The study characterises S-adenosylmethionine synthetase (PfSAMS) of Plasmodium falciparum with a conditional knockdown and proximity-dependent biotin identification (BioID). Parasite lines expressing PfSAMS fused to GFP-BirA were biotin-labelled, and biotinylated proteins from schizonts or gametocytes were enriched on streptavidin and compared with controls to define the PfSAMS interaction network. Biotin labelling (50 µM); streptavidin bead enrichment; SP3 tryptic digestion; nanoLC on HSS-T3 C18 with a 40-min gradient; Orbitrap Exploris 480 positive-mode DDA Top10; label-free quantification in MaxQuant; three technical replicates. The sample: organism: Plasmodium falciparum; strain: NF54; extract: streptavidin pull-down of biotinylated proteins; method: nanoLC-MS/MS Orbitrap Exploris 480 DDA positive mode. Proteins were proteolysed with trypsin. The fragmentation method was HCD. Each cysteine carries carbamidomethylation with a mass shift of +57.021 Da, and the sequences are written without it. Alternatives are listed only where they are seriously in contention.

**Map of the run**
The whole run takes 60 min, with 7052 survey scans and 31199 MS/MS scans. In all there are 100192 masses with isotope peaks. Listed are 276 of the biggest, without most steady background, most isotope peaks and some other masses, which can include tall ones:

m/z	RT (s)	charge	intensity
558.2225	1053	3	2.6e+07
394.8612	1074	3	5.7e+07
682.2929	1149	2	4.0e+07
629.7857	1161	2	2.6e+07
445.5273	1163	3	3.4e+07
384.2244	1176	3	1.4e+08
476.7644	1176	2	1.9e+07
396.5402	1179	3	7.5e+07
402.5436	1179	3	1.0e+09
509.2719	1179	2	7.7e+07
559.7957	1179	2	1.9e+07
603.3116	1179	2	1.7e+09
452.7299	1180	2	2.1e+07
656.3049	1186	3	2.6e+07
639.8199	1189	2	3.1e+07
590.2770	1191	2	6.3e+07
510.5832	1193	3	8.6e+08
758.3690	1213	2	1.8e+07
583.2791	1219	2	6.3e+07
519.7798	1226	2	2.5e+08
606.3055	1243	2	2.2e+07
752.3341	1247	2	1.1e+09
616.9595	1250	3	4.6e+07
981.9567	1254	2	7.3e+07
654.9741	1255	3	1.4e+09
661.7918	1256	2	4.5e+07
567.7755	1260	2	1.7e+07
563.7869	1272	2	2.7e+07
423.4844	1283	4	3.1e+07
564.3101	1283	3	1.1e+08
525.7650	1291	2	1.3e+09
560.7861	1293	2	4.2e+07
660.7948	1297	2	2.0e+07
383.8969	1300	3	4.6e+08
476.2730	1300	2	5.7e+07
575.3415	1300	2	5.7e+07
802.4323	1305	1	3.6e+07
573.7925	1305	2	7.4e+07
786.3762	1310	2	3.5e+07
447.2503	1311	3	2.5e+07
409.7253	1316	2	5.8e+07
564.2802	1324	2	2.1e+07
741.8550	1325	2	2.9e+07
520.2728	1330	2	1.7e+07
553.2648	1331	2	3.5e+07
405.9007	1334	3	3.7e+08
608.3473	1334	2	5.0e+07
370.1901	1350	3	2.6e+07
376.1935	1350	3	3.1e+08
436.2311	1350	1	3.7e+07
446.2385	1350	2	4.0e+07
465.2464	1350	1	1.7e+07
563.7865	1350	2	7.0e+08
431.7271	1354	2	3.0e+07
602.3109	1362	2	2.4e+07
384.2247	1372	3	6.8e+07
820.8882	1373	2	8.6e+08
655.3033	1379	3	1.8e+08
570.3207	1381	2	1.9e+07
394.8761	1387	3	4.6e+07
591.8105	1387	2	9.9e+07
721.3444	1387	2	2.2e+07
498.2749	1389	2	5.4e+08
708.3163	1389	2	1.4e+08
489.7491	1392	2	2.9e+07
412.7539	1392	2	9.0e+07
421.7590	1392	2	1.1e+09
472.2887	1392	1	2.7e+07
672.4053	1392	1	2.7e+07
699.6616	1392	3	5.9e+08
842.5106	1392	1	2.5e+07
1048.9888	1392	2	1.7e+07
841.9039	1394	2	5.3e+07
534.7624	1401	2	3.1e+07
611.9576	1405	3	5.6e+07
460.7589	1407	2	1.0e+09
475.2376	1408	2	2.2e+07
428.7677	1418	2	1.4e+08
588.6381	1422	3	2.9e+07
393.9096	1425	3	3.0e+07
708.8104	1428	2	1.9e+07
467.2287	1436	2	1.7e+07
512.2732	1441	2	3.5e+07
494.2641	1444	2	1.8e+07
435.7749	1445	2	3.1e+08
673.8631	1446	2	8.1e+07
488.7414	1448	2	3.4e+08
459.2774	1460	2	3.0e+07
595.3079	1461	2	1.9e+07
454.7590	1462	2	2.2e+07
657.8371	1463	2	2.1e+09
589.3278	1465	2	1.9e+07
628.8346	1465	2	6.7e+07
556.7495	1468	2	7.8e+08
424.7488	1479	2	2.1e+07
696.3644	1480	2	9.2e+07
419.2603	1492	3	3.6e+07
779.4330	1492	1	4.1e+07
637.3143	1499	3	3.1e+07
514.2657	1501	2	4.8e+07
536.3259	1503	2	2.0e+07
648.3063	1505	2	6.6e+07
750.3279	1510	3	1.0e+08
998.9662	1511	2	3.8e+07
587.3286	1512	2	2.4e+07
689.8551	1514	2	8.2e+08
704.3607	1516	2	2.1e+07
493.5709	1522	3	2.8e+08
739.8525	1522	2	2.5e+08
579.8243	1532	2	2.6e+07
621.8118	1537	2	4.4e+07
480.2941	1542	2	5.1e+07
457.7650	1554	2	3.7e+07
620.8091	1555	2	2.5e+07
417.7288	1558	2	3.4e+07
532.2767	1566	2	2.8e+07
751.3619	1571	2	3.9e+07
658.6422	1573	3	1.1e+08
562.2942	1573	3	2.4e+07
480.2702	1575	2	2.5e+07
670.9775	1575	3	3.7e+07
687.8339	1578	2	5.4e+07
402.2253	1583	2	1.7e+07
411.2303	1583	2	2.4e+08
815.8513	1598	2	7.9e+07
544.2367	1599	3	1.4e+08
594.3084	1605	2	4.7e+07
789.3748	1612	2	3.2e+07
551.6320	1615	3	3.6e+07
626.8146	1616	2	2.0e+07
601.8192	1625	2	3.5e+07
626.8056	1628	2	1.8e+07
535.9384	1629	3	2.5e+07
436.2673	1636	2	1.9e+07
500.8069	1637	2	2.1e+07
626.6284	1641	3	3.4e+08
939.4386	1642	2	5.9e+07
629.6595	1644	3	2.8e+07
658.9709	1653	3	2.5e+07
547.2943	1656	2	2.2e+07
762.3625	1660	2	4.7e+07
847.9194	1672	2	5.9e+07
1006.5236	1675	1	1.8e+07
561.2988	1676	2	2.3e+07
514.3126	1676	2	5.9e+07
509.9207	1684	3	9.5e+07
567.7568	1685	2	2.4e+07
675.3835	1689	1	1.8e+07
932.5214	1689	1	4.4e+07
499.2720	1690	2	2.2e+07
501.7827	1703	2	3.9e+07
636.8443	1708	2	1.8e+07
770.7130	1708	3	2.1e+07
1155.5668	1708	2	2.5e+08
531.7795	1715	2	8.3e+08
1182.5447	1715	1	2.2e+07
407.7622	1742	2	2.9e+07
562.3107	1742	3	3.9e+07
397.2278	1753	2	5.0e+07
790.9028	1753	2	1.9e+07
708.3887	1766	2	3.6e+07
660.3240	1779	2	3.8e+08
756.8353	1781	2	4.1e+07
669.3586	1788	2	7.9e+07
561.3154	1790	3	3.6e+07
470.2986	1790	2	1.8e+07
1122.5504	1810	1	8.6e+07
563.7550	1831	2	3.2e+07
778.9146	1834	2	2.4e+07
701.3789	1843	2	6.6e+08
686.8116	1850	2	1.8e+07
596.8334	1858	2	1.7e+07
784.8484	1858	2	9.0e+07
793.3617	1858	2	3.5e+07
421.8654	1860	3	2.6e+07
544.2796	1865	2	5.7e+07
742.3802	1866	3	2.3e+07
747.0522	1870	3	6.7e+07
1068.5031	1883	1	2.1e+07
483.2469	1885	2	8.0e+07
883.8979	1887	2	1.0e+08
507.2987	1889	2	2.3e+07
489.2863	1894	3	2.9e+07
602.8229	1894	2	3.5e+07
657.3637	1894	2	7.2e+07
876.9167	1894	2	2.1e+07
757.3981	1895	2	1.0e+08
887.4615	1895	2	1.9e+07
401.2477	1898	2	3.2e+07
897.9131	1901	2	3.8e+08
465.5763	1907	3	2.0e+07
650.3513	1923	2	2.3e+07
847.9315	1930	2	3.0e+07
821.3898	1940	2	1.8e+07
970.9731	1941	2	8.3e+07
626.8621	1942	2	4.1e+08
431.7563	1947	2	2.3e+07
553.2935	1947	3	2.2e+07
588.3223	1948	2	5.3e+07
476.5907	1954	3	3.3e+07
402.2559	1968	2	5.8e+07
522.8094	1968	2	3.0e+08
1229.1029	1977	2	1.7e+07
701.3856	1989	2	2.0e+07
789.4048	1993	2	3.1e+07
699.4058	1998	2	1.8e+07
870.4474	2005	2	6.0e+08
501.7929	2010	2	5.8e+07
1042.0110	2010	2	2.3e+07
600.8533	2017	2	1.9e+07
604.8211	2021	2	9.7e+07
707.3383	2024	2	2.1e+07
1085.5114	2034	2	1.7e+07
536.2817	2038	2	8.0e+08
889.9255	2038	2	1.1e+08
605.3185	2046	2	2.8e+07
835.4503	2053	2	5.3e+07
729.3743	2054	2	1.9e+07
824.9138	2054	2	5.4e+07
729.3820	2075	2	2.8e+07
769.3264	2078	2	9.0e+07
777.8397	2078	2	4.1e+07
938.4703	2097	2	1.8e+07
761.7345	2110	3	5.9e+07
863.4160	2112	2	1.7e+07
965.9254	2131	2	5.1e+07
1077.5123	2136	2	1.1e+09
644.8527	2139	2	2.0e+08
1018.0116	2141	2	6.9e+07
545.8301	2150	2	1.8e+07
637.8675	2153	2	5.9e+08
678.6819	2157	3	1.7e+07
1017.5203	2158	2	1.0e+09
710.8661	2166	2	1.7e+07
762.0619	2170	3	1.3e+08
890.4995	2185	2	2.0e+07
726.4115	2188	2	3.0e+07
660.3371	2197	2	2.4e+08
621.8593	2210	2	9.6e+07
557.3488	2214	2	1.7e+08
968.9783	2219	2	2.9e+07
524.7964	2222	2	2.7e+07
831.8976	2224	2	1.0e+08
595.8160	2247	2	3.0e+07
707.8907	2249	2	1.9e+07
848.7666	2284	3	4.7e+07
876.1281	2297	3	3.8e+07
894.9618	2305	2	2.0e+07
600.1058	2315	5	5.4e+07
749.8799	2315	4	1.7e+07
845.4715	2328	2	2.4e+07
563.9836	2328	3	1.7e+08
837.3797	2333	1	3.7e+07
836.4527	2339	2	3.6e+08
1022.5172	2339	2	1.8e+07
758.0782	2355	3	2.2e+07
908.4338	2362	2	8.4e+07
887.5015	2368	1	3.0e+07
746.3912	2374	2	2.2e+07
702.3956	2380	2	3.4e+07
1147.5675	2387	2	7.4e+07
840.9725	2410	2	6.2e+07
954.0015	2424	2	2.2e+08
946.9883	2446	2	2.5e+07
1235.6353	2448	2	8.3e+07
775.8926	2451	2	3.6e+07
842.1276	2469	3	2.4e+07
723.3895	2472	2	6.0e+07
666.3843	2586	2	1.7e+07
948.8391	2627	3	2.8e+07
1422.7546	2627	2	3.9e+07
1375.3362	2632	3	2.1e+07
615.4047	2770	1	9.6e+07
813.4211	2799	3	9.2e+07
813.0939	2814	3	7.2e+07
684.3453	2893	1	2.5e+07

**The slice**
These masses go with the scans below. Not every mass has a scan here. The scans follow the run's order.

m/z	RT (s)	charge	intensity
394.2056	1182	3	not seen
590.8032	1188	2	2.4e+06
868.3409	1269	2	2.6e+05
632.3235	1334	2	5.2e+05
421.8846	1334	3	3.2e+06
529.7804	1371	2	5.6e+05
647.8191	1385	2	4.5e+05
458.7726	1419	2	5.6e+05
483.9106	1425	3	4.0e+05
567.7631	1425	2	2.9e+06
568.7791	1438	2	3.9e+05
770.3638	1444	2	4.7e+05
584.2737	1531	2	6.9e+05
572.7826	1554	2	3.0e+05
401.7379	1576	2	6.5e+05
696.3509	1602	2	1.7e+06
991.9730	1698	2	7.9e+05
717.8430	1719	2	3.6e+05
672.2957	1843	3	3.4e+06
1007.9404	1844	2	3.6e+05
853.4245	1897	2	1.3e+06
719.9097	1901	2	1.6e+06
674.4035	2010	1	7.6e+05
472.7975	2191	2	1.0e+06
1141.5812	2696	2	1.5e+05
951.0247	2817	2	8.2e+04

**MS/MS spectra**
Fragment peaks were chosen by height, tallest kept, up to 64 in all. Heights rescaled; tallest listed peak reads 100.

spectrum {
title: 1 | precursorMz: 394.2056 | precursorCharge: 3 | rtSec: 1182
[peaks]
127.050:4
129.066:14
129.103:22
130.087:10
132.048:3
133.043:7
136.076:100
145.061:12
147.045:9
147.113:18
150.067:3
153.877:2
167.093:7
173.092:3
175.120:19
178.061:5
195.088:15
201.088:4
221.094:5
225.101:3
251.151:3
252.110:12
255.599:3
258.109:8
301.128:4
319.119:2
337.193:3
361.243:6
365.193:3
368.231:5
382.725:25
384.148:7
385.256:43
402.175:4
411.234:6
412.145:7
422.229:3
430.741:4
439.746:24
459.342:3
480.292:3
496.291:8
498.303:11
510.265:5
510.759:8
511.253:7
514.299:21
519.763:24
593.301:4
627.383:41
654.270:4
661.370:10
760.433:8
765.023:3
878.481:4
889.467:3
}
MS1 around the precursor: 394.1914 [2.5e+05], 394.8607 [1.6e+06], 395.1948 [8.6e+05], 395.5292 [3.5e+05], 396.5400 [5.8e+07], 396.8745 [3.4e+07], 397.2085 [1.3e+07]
Possible identities:
#1 YGAEVYHTLK: 0.99
Peak labels: 129.103 y1-H2O | 130.087 y1-NH3 | 136.076 imm(Y) | 147.113 y1 | 221.094 b2 | 258.109 int(GAE) | 361.243 y3 | 402.175 int(YHT) | 480.292 y4-H2O | 498.303 y4 | 661.370 y5 | 760.433 y6 | 889.467 y7
Likely interfering peptide: GSCGGHLEPLR (3+, m/z 394.86): 145.061 b2 | 175.120 y1 | 385.256 y3 | 514.299 y4 | 627.383 y5 | 878.481 y8

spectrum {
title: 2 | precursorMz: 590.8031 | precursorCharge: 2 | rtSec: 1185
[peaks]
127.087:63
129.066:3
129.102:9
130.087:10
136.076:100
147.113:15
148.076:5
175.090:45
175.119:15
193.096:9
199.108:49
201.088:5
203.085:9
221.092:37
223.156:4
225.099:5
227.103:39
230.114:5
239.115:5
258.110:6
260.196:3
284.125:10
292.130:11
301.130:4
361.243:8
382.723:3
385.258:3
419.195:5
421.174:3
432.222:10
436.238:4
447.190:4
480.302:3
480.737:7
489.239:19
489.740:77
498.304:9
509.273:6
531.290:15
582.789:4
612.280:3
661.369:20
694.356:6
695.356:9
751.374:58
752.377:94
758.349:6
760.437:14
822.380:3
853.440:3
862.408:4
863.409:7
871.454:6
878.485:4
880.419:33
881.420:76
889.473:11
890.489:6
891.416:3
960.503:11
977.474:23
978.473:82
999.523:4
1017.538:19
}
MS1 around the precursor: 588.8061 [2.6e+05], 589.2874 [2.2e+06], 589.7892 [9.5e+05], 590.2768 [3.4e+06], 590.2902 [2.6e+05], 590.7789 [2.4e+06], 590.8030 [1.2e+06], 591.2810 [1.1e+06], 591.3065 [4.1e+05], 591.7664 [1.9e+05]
The same neutral mass as scan 1, in a different charge state and at about the same time. The peaks in common include that scan's b2, y1, y3, y4, y5, y6 and y7.
Possible identities:
#1 YGAEVYHTLK: 0.99
Peak labels: 129.102 y1-H2O | 130.087 y1-NH3 | 136.076 imm(Y) | 147.113 y1 | 193.096 a2 | 203.085 b2-H2O | 221.092 b2 | 258.110 int(GAE) | 260.196 y2 | 292.130 b3 | 361.243 y3 | 421.174 b4 | 436.238 y7-H2O(2+) | 498.304 y4 | 509.273 y9(2+) | 661.369 y5 | 760.437 y6 | 889.473 y7 | 999.523 y9-H2O | 1017.538 y9

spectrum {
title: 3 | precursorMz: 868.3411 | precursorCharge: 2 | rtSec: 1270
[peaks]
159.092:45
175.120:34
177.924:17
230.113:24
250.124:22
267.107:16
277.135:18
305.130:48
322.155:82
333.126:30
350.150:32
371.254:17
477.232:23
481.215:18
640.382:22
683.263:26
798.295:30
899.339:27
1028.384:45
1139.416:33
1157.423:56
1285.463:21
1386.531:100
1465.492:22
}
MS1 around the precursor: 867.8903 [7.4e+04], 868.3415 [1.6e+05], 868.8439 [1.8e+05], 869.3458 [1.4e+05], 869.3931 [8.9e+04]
Possible identities:
#1 WYTQEETDDDYDR: 0.99
Peak labels: 159.092 imm(W) | 175.120 y1 | 230.113 int(TQ) | 322.155 a2 | 350.150 b2 | 683.263 y5 | 798.295 y6 | 899.339 y7 | 1028.384 y8 | 1139.416 y9-H2O | 1157.423 y9 | 1386.531 y11

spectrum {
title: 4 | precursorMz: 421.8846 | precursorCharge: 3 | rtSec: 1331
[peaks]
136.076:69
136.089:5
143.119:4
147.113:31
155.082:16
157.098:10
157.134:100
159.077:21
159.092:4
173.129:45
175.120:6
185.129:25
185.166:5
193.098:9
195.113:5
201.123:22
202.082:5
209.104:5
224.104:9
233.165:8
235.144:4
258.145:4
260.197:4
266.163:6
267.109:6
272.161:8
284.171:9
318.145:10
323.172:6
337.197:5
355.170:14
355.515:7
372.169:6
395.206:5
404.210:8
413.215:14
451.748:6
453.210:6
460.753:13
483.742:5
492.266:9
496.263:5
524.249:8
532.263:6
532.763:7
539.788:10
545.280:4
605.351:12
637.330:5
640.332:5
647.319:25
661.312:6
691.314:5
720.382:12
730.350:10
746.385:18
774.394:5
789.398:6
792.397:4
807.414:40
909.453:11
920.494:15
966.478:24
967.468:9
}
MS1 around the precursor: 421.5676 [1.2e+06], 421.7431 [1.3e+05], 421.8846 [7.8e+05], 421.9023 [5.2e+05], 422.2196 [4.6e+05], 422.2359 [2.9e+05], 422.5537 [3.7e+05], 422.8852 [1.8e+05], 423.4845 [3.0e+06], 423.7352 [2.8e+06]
Possible identities:
#1 ISPGYVSFHEK: 0.99
Peak labels: 136.076 imm(Y) | 147.113 y1 | 173.129 a2 | 201.123 b2 | 258.145 y2-H2O | 318.145 int(PGY) | 372.169 int(SFH) | 395.206 y3-H2O | 413.215 y3 | 483.742 y8(2+) | 532.263 y9(2+) | 532.763 y9(2+) 13C | 647.319 y5 | 746.385 y6 | 909.453 y7 | 966.478 y8

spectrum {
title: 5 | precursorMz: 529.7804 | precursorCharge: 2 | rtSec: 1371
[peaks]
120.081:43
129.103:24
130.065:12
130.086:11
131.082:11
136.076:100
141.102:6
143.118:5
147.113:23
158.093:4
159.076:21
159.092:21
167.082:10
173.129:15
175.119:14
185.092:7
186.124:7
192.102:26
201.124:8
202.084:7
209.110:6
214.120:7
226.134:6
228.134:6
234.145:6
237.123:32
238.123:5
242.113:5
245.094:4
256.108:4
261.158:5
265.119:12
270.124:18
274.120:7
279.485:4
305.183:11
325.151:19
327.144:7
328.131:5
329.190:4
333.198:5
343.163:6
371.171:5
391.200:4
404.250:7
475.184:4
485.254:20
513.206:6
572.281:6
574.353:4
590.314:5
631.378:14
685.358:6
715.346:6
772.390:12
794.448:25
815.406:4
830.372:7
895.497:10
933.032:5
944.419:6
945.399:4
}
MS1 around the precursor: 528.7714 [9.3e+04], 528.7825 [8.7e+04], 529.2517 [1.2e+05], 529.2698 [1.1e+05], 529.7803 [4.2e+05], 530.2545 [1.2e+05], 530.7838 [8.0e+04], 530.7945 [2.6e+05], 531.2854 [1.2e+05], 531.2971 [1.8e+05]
Possible identities:
#1 YTYGGLVASK: 0.99
Peak labels: 129.103 y1-H2O | 130.086 y1-NH3 | 136.076 imm(Y) | 147.113 y1 | 228.134 int(GGL) | 234.145 y2 | 237.123 a2 | 265.119 b2 | 305.183 y3 | 391.200 int(YGGL) | 404.250 y4 | 574.353 y6 | 631.378 y7 | 794.448 y8 | 895.497 y9

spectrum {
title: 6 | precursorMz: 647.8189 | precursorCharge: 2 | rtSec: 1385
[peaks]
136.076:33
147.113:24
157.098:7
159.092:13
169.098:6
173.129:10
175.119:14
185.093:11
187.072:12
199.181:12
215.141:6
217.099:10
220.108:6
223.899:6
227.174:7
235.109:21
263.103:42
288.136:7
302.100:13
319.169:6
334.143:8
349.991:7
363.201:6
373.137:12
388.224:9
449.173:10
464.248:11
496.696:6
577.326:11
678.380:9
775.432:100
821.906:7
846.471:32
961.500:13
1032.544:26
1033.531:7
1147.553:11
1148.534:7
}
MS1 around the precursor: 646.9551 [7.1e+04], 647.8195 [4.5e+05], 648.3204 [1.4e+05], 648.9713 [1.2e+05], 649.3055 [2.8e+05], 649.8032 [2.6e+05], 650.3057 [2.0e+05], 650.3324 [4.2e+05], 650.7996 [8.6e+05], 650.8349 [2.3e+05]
Possible identities:
#1 FDADAPTITTSR: 0.99
Peak labels: 169.098 int(AP) | 175.119 y1 | 187.072 int(DA) | 215.141 int(TI) | 235.109 a2 | 263.103 b2 | 302.100 int(DAD) | 334.143 b3 | 363.201 y3 | 373.137 int(DADA) | 388.224 y7(2+) | 449.173 b4 | 464.248 y4 | 577.326 y5 | 678.380 y6 | 775.432 y7 | 846.471 y8 | 961.500 y9 | 1032.544 y10 | 1147.553 y11

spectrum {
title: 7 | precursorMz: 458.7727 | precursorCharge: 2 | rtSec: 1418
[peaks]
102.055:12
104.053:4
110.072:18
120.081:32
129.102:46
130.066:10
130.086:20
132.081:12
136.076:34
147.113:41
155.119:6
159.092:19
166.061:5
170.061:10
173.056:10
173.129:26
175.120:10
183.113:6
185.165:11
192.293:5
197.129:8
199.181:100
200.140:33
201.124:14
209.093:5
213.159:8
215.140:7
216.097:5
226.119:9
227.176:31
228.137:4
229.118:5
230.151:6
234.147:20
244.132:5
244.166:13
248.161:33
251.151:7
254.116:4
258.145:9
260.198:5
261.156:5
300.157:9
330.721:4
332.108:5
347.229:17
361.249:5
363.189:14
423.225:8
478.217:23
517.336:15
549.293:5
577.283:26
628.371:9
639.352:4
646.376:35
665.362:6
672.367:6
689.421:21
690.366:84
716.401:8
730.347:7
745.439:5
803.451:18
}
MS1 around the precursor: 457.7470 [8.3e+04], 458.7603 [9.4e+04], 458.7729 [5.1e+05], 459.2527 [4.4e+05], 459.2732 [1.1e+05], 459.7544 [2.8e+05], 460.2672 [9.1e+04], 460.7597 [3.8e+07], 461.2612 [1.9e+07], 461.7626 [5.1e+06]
Possible identities:
#1 IIIVDDTK: 0.99
Peak labels: 129.102 y1-H2O | 130.086 y1-NH3 | 147.113 y1 | 199.181 a2 | 227.176 b2 | 230.151 y2-H2O | 248.161 y2 | 332.108 int(DDT) | 363.189 y3 | 478.217 y4 | 577.283 y5 | 690.366 y6 | 803.451 y7

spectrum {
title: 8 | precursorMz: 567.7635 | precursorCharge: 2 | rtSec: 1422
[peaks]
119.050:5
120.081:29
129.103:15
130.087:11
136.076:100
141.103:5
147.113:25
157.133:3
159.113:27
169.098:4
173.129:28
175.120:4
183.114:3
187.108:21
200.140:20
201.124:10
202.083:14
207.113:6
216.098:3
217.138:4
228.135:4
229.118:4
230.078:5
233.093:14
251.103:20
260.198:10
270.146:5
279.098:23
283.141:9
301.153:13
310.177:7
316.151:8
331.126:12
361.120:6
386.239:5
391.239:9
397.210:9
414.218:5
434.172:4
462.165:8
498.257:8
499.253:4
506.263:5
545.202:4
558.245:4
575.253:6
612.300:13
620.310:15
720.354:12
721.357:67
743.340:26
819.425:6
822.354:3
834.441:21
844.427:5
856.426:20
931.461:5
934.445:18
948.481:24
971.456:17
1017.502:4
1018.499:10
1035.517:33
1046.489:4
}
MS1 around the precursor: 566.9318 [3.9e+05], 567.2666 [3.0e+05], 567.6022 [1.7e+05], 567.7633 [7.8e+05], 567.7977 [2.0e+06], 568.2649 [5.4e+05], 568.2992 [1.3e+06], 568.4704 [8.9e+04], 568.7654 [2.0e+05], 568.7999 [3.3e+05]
Possible identities:
#1 YDIMNTSYK: 0.99
Peak labels: 129.103 y1-H2O | 130.087 y1-NH3 | 136.076 imm(Y) | 147.113 y1 | 251.103 a2 | 279.098 b2 | 310.177 y2 | 397.210 y3 | 434.172 int(MNTS) | 498.257 y4 | 612.300 y5 | 743.340 y6 | 856.426 y7 | 971.456 y8
Likely interfering peptide: VSNITNDMIK (2+, m/z 567.80): 187.108 b2 | 260.198 y2 | 301.153 b3 | 391.239 y3 | 506.263 y4 | 620.310 y5 | 721.357 y6 | 834.441 y7 | 948.481 y8 | 1035.517 y9

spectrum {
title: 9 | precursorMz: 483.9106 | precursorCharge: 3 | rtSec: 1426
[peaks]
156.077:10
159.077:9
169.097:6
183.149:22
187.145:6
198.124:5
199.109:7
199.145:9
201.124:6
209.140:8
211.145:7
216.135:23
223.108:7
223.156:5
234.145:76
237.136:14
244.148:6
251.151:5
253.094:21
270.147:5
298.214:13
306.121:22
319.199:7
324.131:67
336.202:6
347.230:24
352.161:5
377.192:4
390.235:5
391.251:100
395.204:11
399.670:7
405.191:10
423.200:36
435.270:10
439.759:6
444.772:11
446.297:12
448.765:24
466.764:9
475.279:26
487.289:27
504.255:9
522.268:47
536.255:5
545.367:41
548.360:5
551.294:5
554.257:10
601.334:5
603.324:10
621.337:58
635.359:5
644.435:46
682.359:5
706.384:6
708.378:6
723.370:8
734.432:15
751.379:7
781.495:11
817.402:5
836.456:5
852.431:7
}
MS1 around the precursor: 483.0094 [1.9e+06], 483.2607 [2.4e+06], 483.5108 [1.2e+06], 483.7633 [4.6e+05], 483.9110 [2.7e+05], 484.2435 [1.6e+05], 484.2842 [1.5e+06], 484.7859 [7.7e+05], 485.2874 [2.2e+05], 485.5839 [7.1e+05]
Possible identities:
#1 INELYEHFQTR: 0.60
#2 something unlisted: 0.40
Peak labels: 551.294 y4 | 817.402 y6
Likely interfering peptide: HDTSLKPISVSYNPATAK (4+, m/z 483.01): 253.094 b2 | 319.199 y3 | 390.235 y4 | 487.289 y5 | 554.257 b5 | 601.334 y6

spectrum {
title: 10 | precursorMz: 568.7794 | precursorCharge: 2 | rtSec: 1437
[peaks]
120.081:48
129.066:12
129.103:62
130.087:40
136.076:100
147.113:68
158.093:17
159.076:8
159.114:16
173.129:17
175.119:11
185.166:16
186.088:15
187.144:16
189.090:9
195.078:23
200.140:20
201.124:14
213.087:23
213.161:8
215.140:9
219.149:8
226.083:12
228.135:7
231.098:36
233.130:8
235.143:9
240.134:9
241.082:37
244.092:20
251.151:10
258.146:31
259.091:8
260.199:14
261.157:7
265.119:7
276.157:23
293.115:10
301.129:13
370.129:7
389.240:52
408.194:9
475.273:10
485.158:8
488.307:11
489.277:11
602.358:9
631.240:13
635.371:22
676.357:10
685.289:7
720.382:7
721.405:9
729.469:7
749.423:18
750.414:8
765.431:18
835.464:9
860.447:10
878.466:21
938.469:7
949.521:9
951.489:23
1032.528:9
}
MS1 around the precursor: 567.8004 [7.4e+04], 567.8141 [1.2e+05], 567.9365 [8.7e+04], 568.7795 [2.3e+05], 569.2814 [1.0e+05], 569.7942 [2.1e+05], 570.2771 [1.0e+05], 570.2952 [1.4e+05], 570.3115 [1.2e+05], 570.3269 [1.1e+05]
Possible identities:
#1 EEENFVLEK: 0.99
Peak labels: 120.081 imm(F) | 129.103 y1-H2O | 130.087 y1-NH3 | 147.113 y1 | 231.098 a2 | 241.082 b2-H2O | 258.146 y2-H2O | 259.091 b2 | 276.157 y2 | 370.129 b3-H2O | 389.240 y3 | 485.158 b4-NH3 | 488.307 y4 | 631.240 b5-H2O | 635.371 y5 | 749.423 y6 | 860.447 y7-H2O | 878.466 y7

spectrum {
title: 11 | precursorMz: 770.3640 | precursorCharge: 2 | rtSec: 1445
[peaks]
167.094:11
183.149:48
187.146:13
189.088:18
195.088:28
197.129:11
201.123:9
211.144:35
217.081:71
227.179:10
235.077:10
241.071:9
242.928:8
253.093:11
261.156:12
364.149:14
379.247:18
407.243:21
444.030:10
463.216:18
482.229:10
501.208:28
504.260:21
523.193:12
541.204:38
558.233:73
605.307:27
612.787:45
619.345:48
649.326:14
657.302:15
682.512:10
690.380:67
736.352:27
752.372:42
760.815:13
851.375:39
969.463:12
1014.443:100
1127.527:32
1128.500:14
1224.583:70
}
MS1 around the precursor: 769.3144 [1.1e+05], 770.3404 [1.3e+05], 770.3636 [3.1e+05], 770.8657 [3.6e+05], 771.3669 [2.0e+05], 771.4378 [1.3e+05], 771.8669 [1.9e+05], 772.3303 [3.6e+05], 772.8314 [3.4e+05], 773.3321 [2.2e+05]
Possible identities:
#1 TDVPLYDSSVSNDK: 0.99
Peak labels: 189.088 a2 | 217.081 b2 | 463.216 y4 | 612.787 y11(2+) | 649.326 y6 | 736.352 y7 | 851.375 y8 | 1014.443 y9 | 1127.527 y10 | 1224.583 y11

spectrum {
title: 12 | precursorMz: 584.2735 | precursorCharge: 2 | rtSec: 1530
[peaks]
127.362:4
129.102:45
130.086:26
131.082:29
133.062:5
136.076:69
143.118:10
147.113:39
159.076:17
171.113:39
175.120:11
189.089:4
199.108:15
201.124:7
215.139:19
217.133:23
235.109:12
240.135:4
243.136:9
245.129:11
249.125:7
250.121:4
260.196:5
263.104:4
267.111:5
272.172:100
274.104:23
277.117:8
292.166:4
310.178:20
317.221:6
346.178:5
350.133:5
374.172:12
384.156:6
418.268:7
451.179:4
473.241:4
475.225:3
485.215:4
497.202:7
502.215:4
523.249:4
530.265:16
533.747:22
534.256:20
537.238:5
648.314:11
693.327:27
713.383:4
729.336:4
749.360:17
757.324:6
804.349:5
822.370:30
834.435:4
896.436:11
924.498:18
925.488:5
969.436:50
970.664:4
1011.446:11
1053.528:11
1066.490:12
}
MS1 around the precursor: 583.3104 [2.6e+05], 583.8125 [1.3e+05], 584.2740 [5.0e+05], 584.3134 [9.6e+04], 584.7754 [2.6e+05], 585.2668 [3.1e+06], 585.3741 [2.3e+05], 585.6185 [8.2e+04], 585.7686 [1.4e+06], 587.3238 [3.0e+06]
Possible identities:
#1 TPFEYGYYK: 0.99
Peak labels: 129.102 y1-H2O | 130.086 y1-NH3 | 136.076 imm(Y) | 147.113 y1 | 171.113 a2 | 199.108 b2 | 217.133 int(PF-CO) | 245.129 int(PF) | 249.125 int(FE-CO) | 277.117 int(FE) | 292.166 y2-H2O | 310.178 y2 | 346.178 b3 | 350.133 int(EYG) | 374.172 int(PFE) | 384.156 int(YGY) | 473.241 y3 | 475.225 b4 | 485.215 y7(2+) | 497.202 int(FEYG) | 530.265 y4 | 533.747 y8(2+) | 537.238 int(PFEY) | 693.327 y5 | 757.324 int(PFEYGY) | 804.349 y6-H2O | 822.370 y6 | 969.436 y7 | 1066.490 y8

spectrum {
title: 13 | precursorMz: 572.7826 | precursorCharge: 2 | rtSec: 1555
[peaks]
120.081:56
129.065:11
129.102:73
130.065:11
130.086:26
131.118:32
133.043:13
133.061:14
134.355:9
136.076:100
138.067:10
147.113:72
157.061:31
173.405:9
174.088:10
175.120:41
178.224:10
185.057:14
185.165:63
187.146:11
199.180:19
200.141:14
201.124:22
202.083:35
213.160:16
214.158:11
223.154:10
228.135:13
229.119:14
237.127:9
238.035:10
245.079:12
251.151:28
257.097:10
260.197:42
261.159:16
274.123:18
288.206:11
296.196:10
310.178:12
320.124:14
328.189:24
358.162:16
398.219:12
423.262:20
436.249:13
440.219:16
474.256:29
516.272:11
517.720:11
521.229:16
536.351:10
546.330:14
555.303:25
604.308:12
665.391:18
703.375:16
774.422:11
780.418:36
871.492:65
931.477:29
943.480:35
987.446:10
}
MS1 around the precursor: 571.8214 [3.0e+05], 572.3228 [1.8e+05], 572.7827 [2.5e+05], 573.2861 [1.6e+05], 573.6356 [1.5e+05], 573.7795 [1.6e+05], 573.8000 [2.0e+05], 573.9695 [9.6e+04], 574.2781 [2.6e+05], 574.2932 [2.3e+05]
Possible identities:
#1 SNYDELYLK: 0.99
Peak labels: 129.102 y1-H2O | 130.086 y1-NH3 | 136.076 imm(Y) | 147.113 y1 | 174.088 a2 | 185.057 b2-NH3 | 202.083 b2 | 260.197 y2 | 358.162 int(DEL) | 423.262 y3 | 521.229 int(YDEL) | 536.351 y4 | 665.391 y5 | 780.418 y6 | 943.480 y7

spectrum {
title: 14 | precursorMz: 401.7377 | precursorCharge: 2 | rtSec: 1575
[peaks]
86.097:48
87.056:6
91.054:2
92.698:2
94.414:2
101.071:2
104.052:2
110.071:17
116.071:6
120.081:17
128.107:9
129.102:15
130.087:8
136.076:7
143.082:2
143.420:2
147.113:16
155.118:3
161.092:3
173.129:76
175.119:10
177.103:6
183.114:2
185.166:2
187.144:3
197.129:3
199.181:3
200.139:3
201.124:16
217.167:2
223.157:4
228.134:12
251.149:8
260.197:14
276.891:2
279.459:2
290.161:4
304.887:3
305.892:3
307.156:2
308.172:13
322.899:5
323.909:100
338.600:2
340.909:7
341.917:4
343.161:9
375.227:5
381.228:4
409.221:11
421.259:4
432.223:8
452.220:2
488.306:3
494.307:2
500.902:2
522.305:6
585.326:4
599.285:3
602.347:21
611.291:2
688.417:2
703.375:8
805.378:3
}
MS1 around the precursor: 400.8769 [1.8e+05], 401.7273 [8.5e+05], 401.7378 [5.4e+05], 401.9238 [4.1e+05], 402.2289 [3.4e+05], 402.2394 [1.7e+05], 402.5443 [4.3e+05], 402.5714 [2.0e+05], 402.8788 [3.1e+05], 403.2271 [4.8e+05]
Possible identities:
#1 SLNLDIK: 0.50
#2 SINIDIK: 0.50
Peak labels (best match): 86.097 imm(L/I) | 87.056 imm(N) | 129.102 y1-H2O | 130.087 y1-NH3 | 147.113 y1 | 173.129 a2 | 183.114 b2-H2O | 201.124 b2 | 260.197 y2 | 343.161 int(NLD) | 375.227 y3 | 488.306 y4 | 585.326 y5-NH3 | 602.347 y5

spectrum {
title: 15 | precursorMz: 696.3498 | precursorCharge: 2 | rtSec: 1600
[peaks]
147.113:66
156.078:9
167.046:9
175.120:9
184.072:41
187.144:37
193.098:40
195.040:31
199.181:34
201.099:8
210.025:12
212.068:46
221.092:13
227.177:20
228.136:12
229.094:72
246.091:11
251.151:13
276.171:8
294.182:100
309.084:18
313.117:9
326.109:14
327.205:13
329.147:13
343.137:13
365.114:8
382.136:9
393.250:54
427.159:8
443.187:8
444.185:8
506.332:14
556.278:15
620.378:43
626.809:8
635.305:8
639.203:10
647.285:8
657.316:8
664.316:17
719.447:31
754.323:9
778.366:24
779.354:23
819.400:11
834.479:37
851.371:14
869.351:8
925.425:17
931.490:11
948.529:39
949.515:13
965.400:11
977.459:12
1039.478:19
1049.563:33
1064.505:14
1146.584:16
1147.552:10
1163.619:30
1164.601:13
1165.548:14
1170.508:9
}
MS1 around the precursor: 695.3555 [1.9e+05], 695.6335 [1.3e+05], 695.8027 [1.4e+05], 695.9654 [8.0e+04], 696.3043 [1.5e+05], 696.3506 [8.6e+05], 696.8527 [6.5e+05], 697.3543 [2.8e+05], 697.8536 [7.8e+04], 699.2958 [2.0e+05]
Possible identities:
#1 NNNTNDVNIVFK: 0.99
Peak labels: 147.113 y1 | 201.099 a2 | 212.068 b2-NH3 | 228.136 int(NI) | 229.094 b2 | 276.171 y2-H2O | 294.182 y2 | 326.109 b3-NH3 | 327.205 int(VNI) | 329.147 int(NDV) | 343.137 b3 | 393.250 y3 | 427.159 b4-NH3 | 443.187 int(NDVN) | 444.185 b4 | 506.332 y4 | 620.378 y5 | 719.447 y6 | 834.479 y7 | 931.490 y8-NH3 | 1049.563 y9 | 1146.584 y10-NH3

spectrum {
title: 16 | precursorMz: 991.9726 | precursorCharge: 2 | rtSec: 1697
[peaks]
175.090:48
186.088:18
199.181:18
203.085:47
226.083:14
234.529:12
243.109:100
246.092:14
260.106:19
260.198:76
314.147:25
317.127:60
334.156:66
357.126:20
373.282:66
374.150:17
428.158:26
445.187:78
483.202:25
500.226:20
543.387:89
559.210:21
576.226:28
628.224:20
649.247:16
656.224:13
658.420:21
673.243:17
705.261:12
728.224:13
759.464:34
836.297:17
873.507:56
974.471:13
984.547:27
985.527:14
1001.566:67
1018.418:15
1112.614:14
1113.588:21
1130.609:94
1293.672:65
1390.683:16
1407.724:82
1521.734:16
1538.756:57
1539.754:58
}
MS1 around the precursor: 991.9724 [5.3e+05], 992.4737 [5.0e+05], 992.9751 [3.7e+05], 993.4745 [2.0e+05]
Possible identities:
#1 MANQMNYEQNTDGIIIK: 0.99
Peak labels: 175.090 a2 | 186.088 int(AN) | 203.085 b2 | 243.109 int(NQ) | 246.092 int(MN) | 260.106 int(QM) | 260.198 y2 | 314.147 int(ANQ) | 317.127 b3 | 373.282 y3 | 374.150 int(NQM) | 428.158 b4-NH3 | 445.187 b4 | 543.387 y5 | 576.226 b5 | 658.420 y6 | 673.243 b6-NH3 | 759.464 y7 | 873.507 y8 | 984.547 y9-NH3 | 1001.566 y9 | 1113.588 y10-NH3 | 1130.609 y10 | 1293.672 y11 | 1390.683 y12-NH3 | 1407.724 y12 | 1521.734 y13-NH3 | 1538.756 y13 | 1539.754 y13 13C

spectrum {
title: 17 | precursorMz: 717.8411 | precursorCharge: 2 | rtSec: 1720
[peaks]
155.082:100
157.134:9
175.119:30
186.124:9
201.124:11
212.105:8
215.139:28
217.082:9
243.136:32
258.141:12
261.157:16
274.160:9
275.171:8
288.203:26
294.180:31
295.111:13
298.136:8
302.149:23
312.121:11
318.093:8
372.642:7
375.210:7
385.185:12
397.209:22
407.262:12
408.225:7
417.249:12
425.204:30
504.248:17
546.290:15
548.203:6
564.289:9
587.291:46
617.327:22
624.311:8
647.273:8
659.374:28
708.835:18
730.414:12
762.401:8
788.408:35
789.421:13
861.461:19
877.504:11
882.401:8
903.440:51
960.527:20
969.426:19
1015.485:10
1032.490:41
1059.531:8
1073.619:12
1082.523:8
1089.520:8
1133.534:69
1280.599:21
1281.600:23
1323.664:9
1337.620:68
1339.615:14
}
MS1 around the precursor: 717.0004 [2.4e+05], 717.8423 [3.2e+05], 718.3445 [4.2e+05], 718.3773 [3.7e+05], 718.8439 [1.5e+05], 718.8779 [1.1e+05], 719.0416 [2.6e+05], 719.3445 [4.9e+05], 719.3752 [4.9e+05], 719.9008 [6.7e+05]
Possible identities:
#1 PGFTEDEIEEIR: 0.99
Peak labels: 155.082 b2 | 175.119 y1 | 215.139 int(EI-CO) | 243.136 int(EI) | 274.160 a3 | 288.203 y2 | 302.149 b3 | 385.185 b4-H2O | 417.249 y3 | 546.290 y4 | 647.273 b6 | 659.374 y5 | 708.835 prec-H2O(2+) | 788.408 y6 | 903.440 y7 | 1032.490 y8 | 1133.534 y9 | 1280.599 y10 | 1281.600 y10 13C | 1337.620 y11

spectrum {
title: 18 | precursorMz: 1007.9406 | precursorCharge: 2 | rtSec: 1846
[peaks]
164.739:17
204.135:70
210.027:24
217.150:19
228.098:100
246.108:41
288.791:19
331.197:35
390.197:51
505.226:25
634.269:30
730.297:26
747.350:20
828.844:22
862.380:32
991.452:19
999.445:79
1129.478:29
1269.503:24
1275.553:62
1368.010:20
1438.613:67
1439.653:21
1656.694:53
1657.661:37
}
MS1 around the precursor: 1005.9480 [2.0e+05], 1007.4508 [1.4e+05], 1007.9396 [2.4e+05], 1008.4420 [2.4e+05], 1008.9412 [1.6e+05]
Possible identities:
#1 STGISMYFEHDLEDGEGK: 0.99
Peak labels: 204.135 y2 | 228.098 b3-H2O | 246.108 b3 | 390.197 y4 | 505.226 y5 | 634.269 y6 | 747.350 y7 | 828.844 y14(2+) | 862.380 y8 | 999.445 y9 | 1275.553 y11 | 1438.613 y12 | 1656.694 y14

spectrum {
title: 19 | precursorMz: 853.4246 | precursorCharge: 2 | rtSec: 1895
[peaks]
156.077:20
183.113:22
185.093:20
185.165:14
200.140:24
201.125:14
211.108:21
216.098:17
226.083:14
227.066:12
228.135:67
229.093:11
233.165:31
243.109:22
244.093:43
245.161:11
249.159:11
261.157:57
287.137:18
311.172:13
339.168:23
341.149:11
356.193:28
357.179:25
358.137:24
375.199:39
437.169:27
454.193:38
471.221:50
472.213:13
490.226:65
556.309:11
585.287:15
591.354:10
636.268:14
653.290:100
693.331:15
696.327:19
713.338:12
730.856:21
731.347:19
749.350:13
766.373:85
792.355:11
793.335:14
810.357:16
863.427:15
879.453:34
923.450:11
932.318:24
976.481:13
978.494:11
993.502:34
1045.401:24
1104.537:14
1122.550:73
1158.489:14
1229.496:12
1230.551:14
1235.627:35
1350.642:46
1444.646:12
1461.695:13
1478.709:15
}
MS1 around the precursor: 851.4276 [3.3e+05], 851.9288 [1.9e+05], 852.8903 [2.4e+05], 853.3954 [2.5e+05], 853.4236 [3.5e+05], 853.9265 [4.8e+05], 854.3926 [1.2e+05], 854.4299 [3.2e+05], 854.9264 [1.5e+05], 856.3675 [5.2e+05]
Possible identities:
#1 LNQDIENLLYDNNK: 0.99
Peak labels: 200.140 a2 | 211.108 b2-NH3 | 216.098 int(QD-CO) | 228.135 b2 | 229.093 int(NN) | 243.109 int(NQ) | 244.093 int(QD) | 261.157 y2 | 339.168 b3-NH3 | 356.193 b3 | 357.179 int(QDI) | 358.137 int(NQD) | 375.199 y3 | 454.193 b4-NH3 | 471.221 b4 | 472.213 y4-H2O | 490.226 y4 | 636.268 y5-NH3 | 653.290 y5 | 696.327 b6-NH3 | 730.856 y12-H2O(2+) | 731.347 y12-NH3(2+) | 749.350 y6-NH3 | 766.373 y6 | 810.357 b7-NH3 | 879.453 y7 | 923.450 b8-NH3 | 976.481 y8-NH3 | 993.502 y8 | 1104.537 y9-H2O | 1122.550 y9 | 1235.627 y10 | 1350.642 y11 | 1461.695 y12-NH3 | 1478.709 y12

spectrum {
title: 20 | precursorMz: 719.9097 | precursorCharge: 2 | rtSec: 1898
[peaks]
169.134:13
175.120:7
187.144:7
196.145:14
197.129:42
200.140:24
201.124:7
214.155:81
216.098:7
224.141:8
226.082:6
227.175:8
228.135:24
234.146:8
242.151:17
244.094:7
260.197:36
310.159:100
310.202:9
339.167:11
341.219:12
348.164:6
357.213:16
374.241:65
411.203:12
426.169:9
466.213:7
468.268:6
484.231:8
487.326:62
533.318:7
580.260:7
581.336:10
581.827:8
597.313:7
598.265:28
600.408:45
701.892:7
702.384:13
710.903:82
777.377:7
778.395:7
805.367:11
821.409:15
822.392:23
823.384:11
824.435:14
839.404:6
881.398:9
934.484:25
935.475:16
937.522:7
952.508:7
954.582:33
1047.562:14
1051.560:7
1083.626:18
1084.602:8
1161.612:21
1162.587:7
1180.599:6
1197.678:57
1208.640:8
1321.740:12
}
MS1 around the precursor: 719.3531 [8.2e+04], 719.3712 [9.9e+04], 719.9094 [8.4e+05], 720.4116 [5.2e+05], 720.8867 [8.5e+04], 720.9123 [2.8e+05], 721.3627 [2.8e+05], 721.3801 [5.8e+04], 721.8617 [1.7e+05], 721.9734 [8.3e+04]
Possible identities:
#1 QINEK(bio)IINIK: 0.90
Peak labels: 200.140 int(IN-CO) | 214.155 a2 | 216.098 int(NE-CO) | 224.141 b2-H2O | 226.082 int(NE-H2O) | 227.175 int(II) | 228.135 int(IN) | 242.151 b2 | 244.094 int(NE) | 260.197 y2 | 339.167 b3-NH3 | 341.219 int(IIN) | 357.213 y3-NH3 | 374.241 y3 | 411.203 b5-H2O(2+) | 468.268 int(K(bio)I) | 487.326 y4 | 533.318 y7-H2O(2+) | 580.260 int(NEK(bio)-H2O) | 597.313 int(EK(bio)I) | 598.265 int(NEK(bio)) | 600.408 y5 | 710.903 prec-H2O(2+) | 821.409 b5-H2O | 822.392 b5-NH3 | 839.404 b5 | 934.484 b6-H2O | 935.475 b6-NH3 | 954.582 y6 | 1047.562 b7-H2O | 1083.626 y7 | 1161.612 b8-H2O | 1162.587 b8-NH3 | 1197.678 y8

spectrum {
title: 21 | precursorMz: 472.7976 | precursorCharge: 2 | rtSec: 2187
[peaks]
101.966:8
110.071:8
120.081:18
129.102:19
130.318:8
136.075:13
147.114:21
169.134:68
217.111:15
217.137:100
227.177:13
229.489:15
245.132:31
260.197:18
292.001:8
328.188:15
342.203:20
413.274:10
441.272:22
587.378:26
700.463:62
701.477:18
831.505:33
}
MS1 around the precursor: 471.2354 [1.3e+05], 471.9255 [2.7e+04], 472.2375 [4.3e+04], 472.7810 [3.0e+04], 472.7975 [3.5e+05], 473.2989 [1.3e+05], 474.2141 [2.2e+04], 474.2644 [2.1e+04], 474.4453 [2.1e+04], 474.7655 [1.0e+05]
Possible identities:
#1 IMIIDVIK: 0.99
Peak labels: 129.102 y1-H2O | 147.114 y1 | 217.137 a2 | 227.177 int(II) | 245.132 b2 | 260.197 y2 | 328.188 int(IDV) | 342.203 int(IID) | 441.272 int(IIDV) | 587.378 y5 | 700.463 y6 | 831.505 y7

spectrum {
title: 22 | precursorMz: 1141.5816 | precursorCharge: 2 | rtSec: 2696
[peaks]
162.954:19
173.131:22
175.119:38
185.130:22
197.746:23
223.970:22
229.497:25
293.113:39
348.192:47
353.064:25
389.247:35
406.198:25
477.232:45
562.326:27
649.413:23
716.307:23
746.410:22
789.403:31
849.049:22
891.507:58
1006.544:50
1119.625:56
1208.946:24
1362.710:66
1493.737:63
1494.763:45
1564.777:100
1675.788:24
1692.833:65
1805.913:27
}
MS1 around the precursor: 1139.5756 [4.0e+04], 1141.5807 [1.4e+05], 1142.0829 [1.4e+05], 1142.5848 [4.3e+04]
Possible identities:
#1 ALYELQAMNELDQNLFTLR: 0.99
Peak labels: 175.119 y1 | 185.130 b2 | 293.113 int(YE) | 348.192 b3 | 389.247 y3 | 406.198 int(LYE) | 477.232 b4 | 649.413 y5 | 746.410 y6-NH3 | 789.403 b7 | 891.507 y7 | 1006.544 y8 | 1119.625 y9 | 1362.710 y11 | 1493.737 y12 | 1564.777 y13 | 1675.788 y14-NH3 | 1692.833 y14 | 1805.913 y15

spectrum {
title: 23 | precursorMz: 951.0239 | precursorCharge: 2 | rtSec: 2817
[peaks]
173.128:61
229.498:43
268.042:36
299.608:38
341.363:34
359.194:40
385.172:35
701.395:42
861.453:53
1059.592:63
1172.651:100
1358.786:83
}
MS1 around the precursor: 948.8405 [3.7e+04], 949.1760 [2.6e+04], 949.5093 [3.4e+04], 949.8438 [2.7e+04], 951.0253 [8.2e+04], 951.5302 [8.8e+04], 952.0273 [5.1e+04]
Possible identities:
#1 SLDNLSVLVVIFQNPDK: 0.90
Peak labels: 173.128 a2 | 359.194 y3 | 861.453 y7 | 1059.592 y9 | 1358.786 y12

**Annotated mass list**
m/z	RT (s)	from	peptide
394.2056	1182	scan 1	YGAEVYHTLK
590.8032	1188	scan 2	YGAEVYHTLK
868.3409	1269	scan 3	WYTQEETDDDYDR
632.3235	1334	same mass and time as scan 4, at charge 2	ISPGYVSFHEK
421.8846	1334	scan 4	ISPGYVSFHEK
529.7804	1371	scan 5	YTYGGLVASK
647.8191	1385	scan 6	FDADAPTITTSR
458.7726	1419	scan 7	IIIVDDTK
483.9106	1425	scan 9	INELYEHFQTR (uncertain)
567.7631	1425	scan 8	YDIMNTSYK
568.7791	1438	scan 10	EEENFVLEK
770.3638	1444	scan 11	TDVPLYDSSVSNDK
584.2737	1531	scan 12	TPFEYGYYK
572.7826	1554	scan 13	SNYDELYLK
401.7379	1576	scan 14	SLNLDIK (I or L uncertain)
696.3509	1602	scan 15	NNNTNDVNIVFK
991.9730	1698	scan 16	MANQMNYEQNTDGIIIK
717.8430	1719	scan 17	PGFTEDEIEEIR
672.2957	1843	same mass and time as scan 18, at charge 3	STGISMYFEHDLEDGEGK
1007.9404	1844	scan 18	STGISMYFEHDLEDGEGK
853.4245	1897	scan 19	LNQDIENLLYDNNK
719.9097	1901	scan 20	QINEK(bio)IINIK
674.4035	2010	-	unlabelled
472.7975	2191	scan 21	IMIIDVIK
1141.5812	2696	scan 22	ALYELQAMNELDQNLFTLR
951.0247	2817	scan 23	SLDNLSVLVVIFQNPDK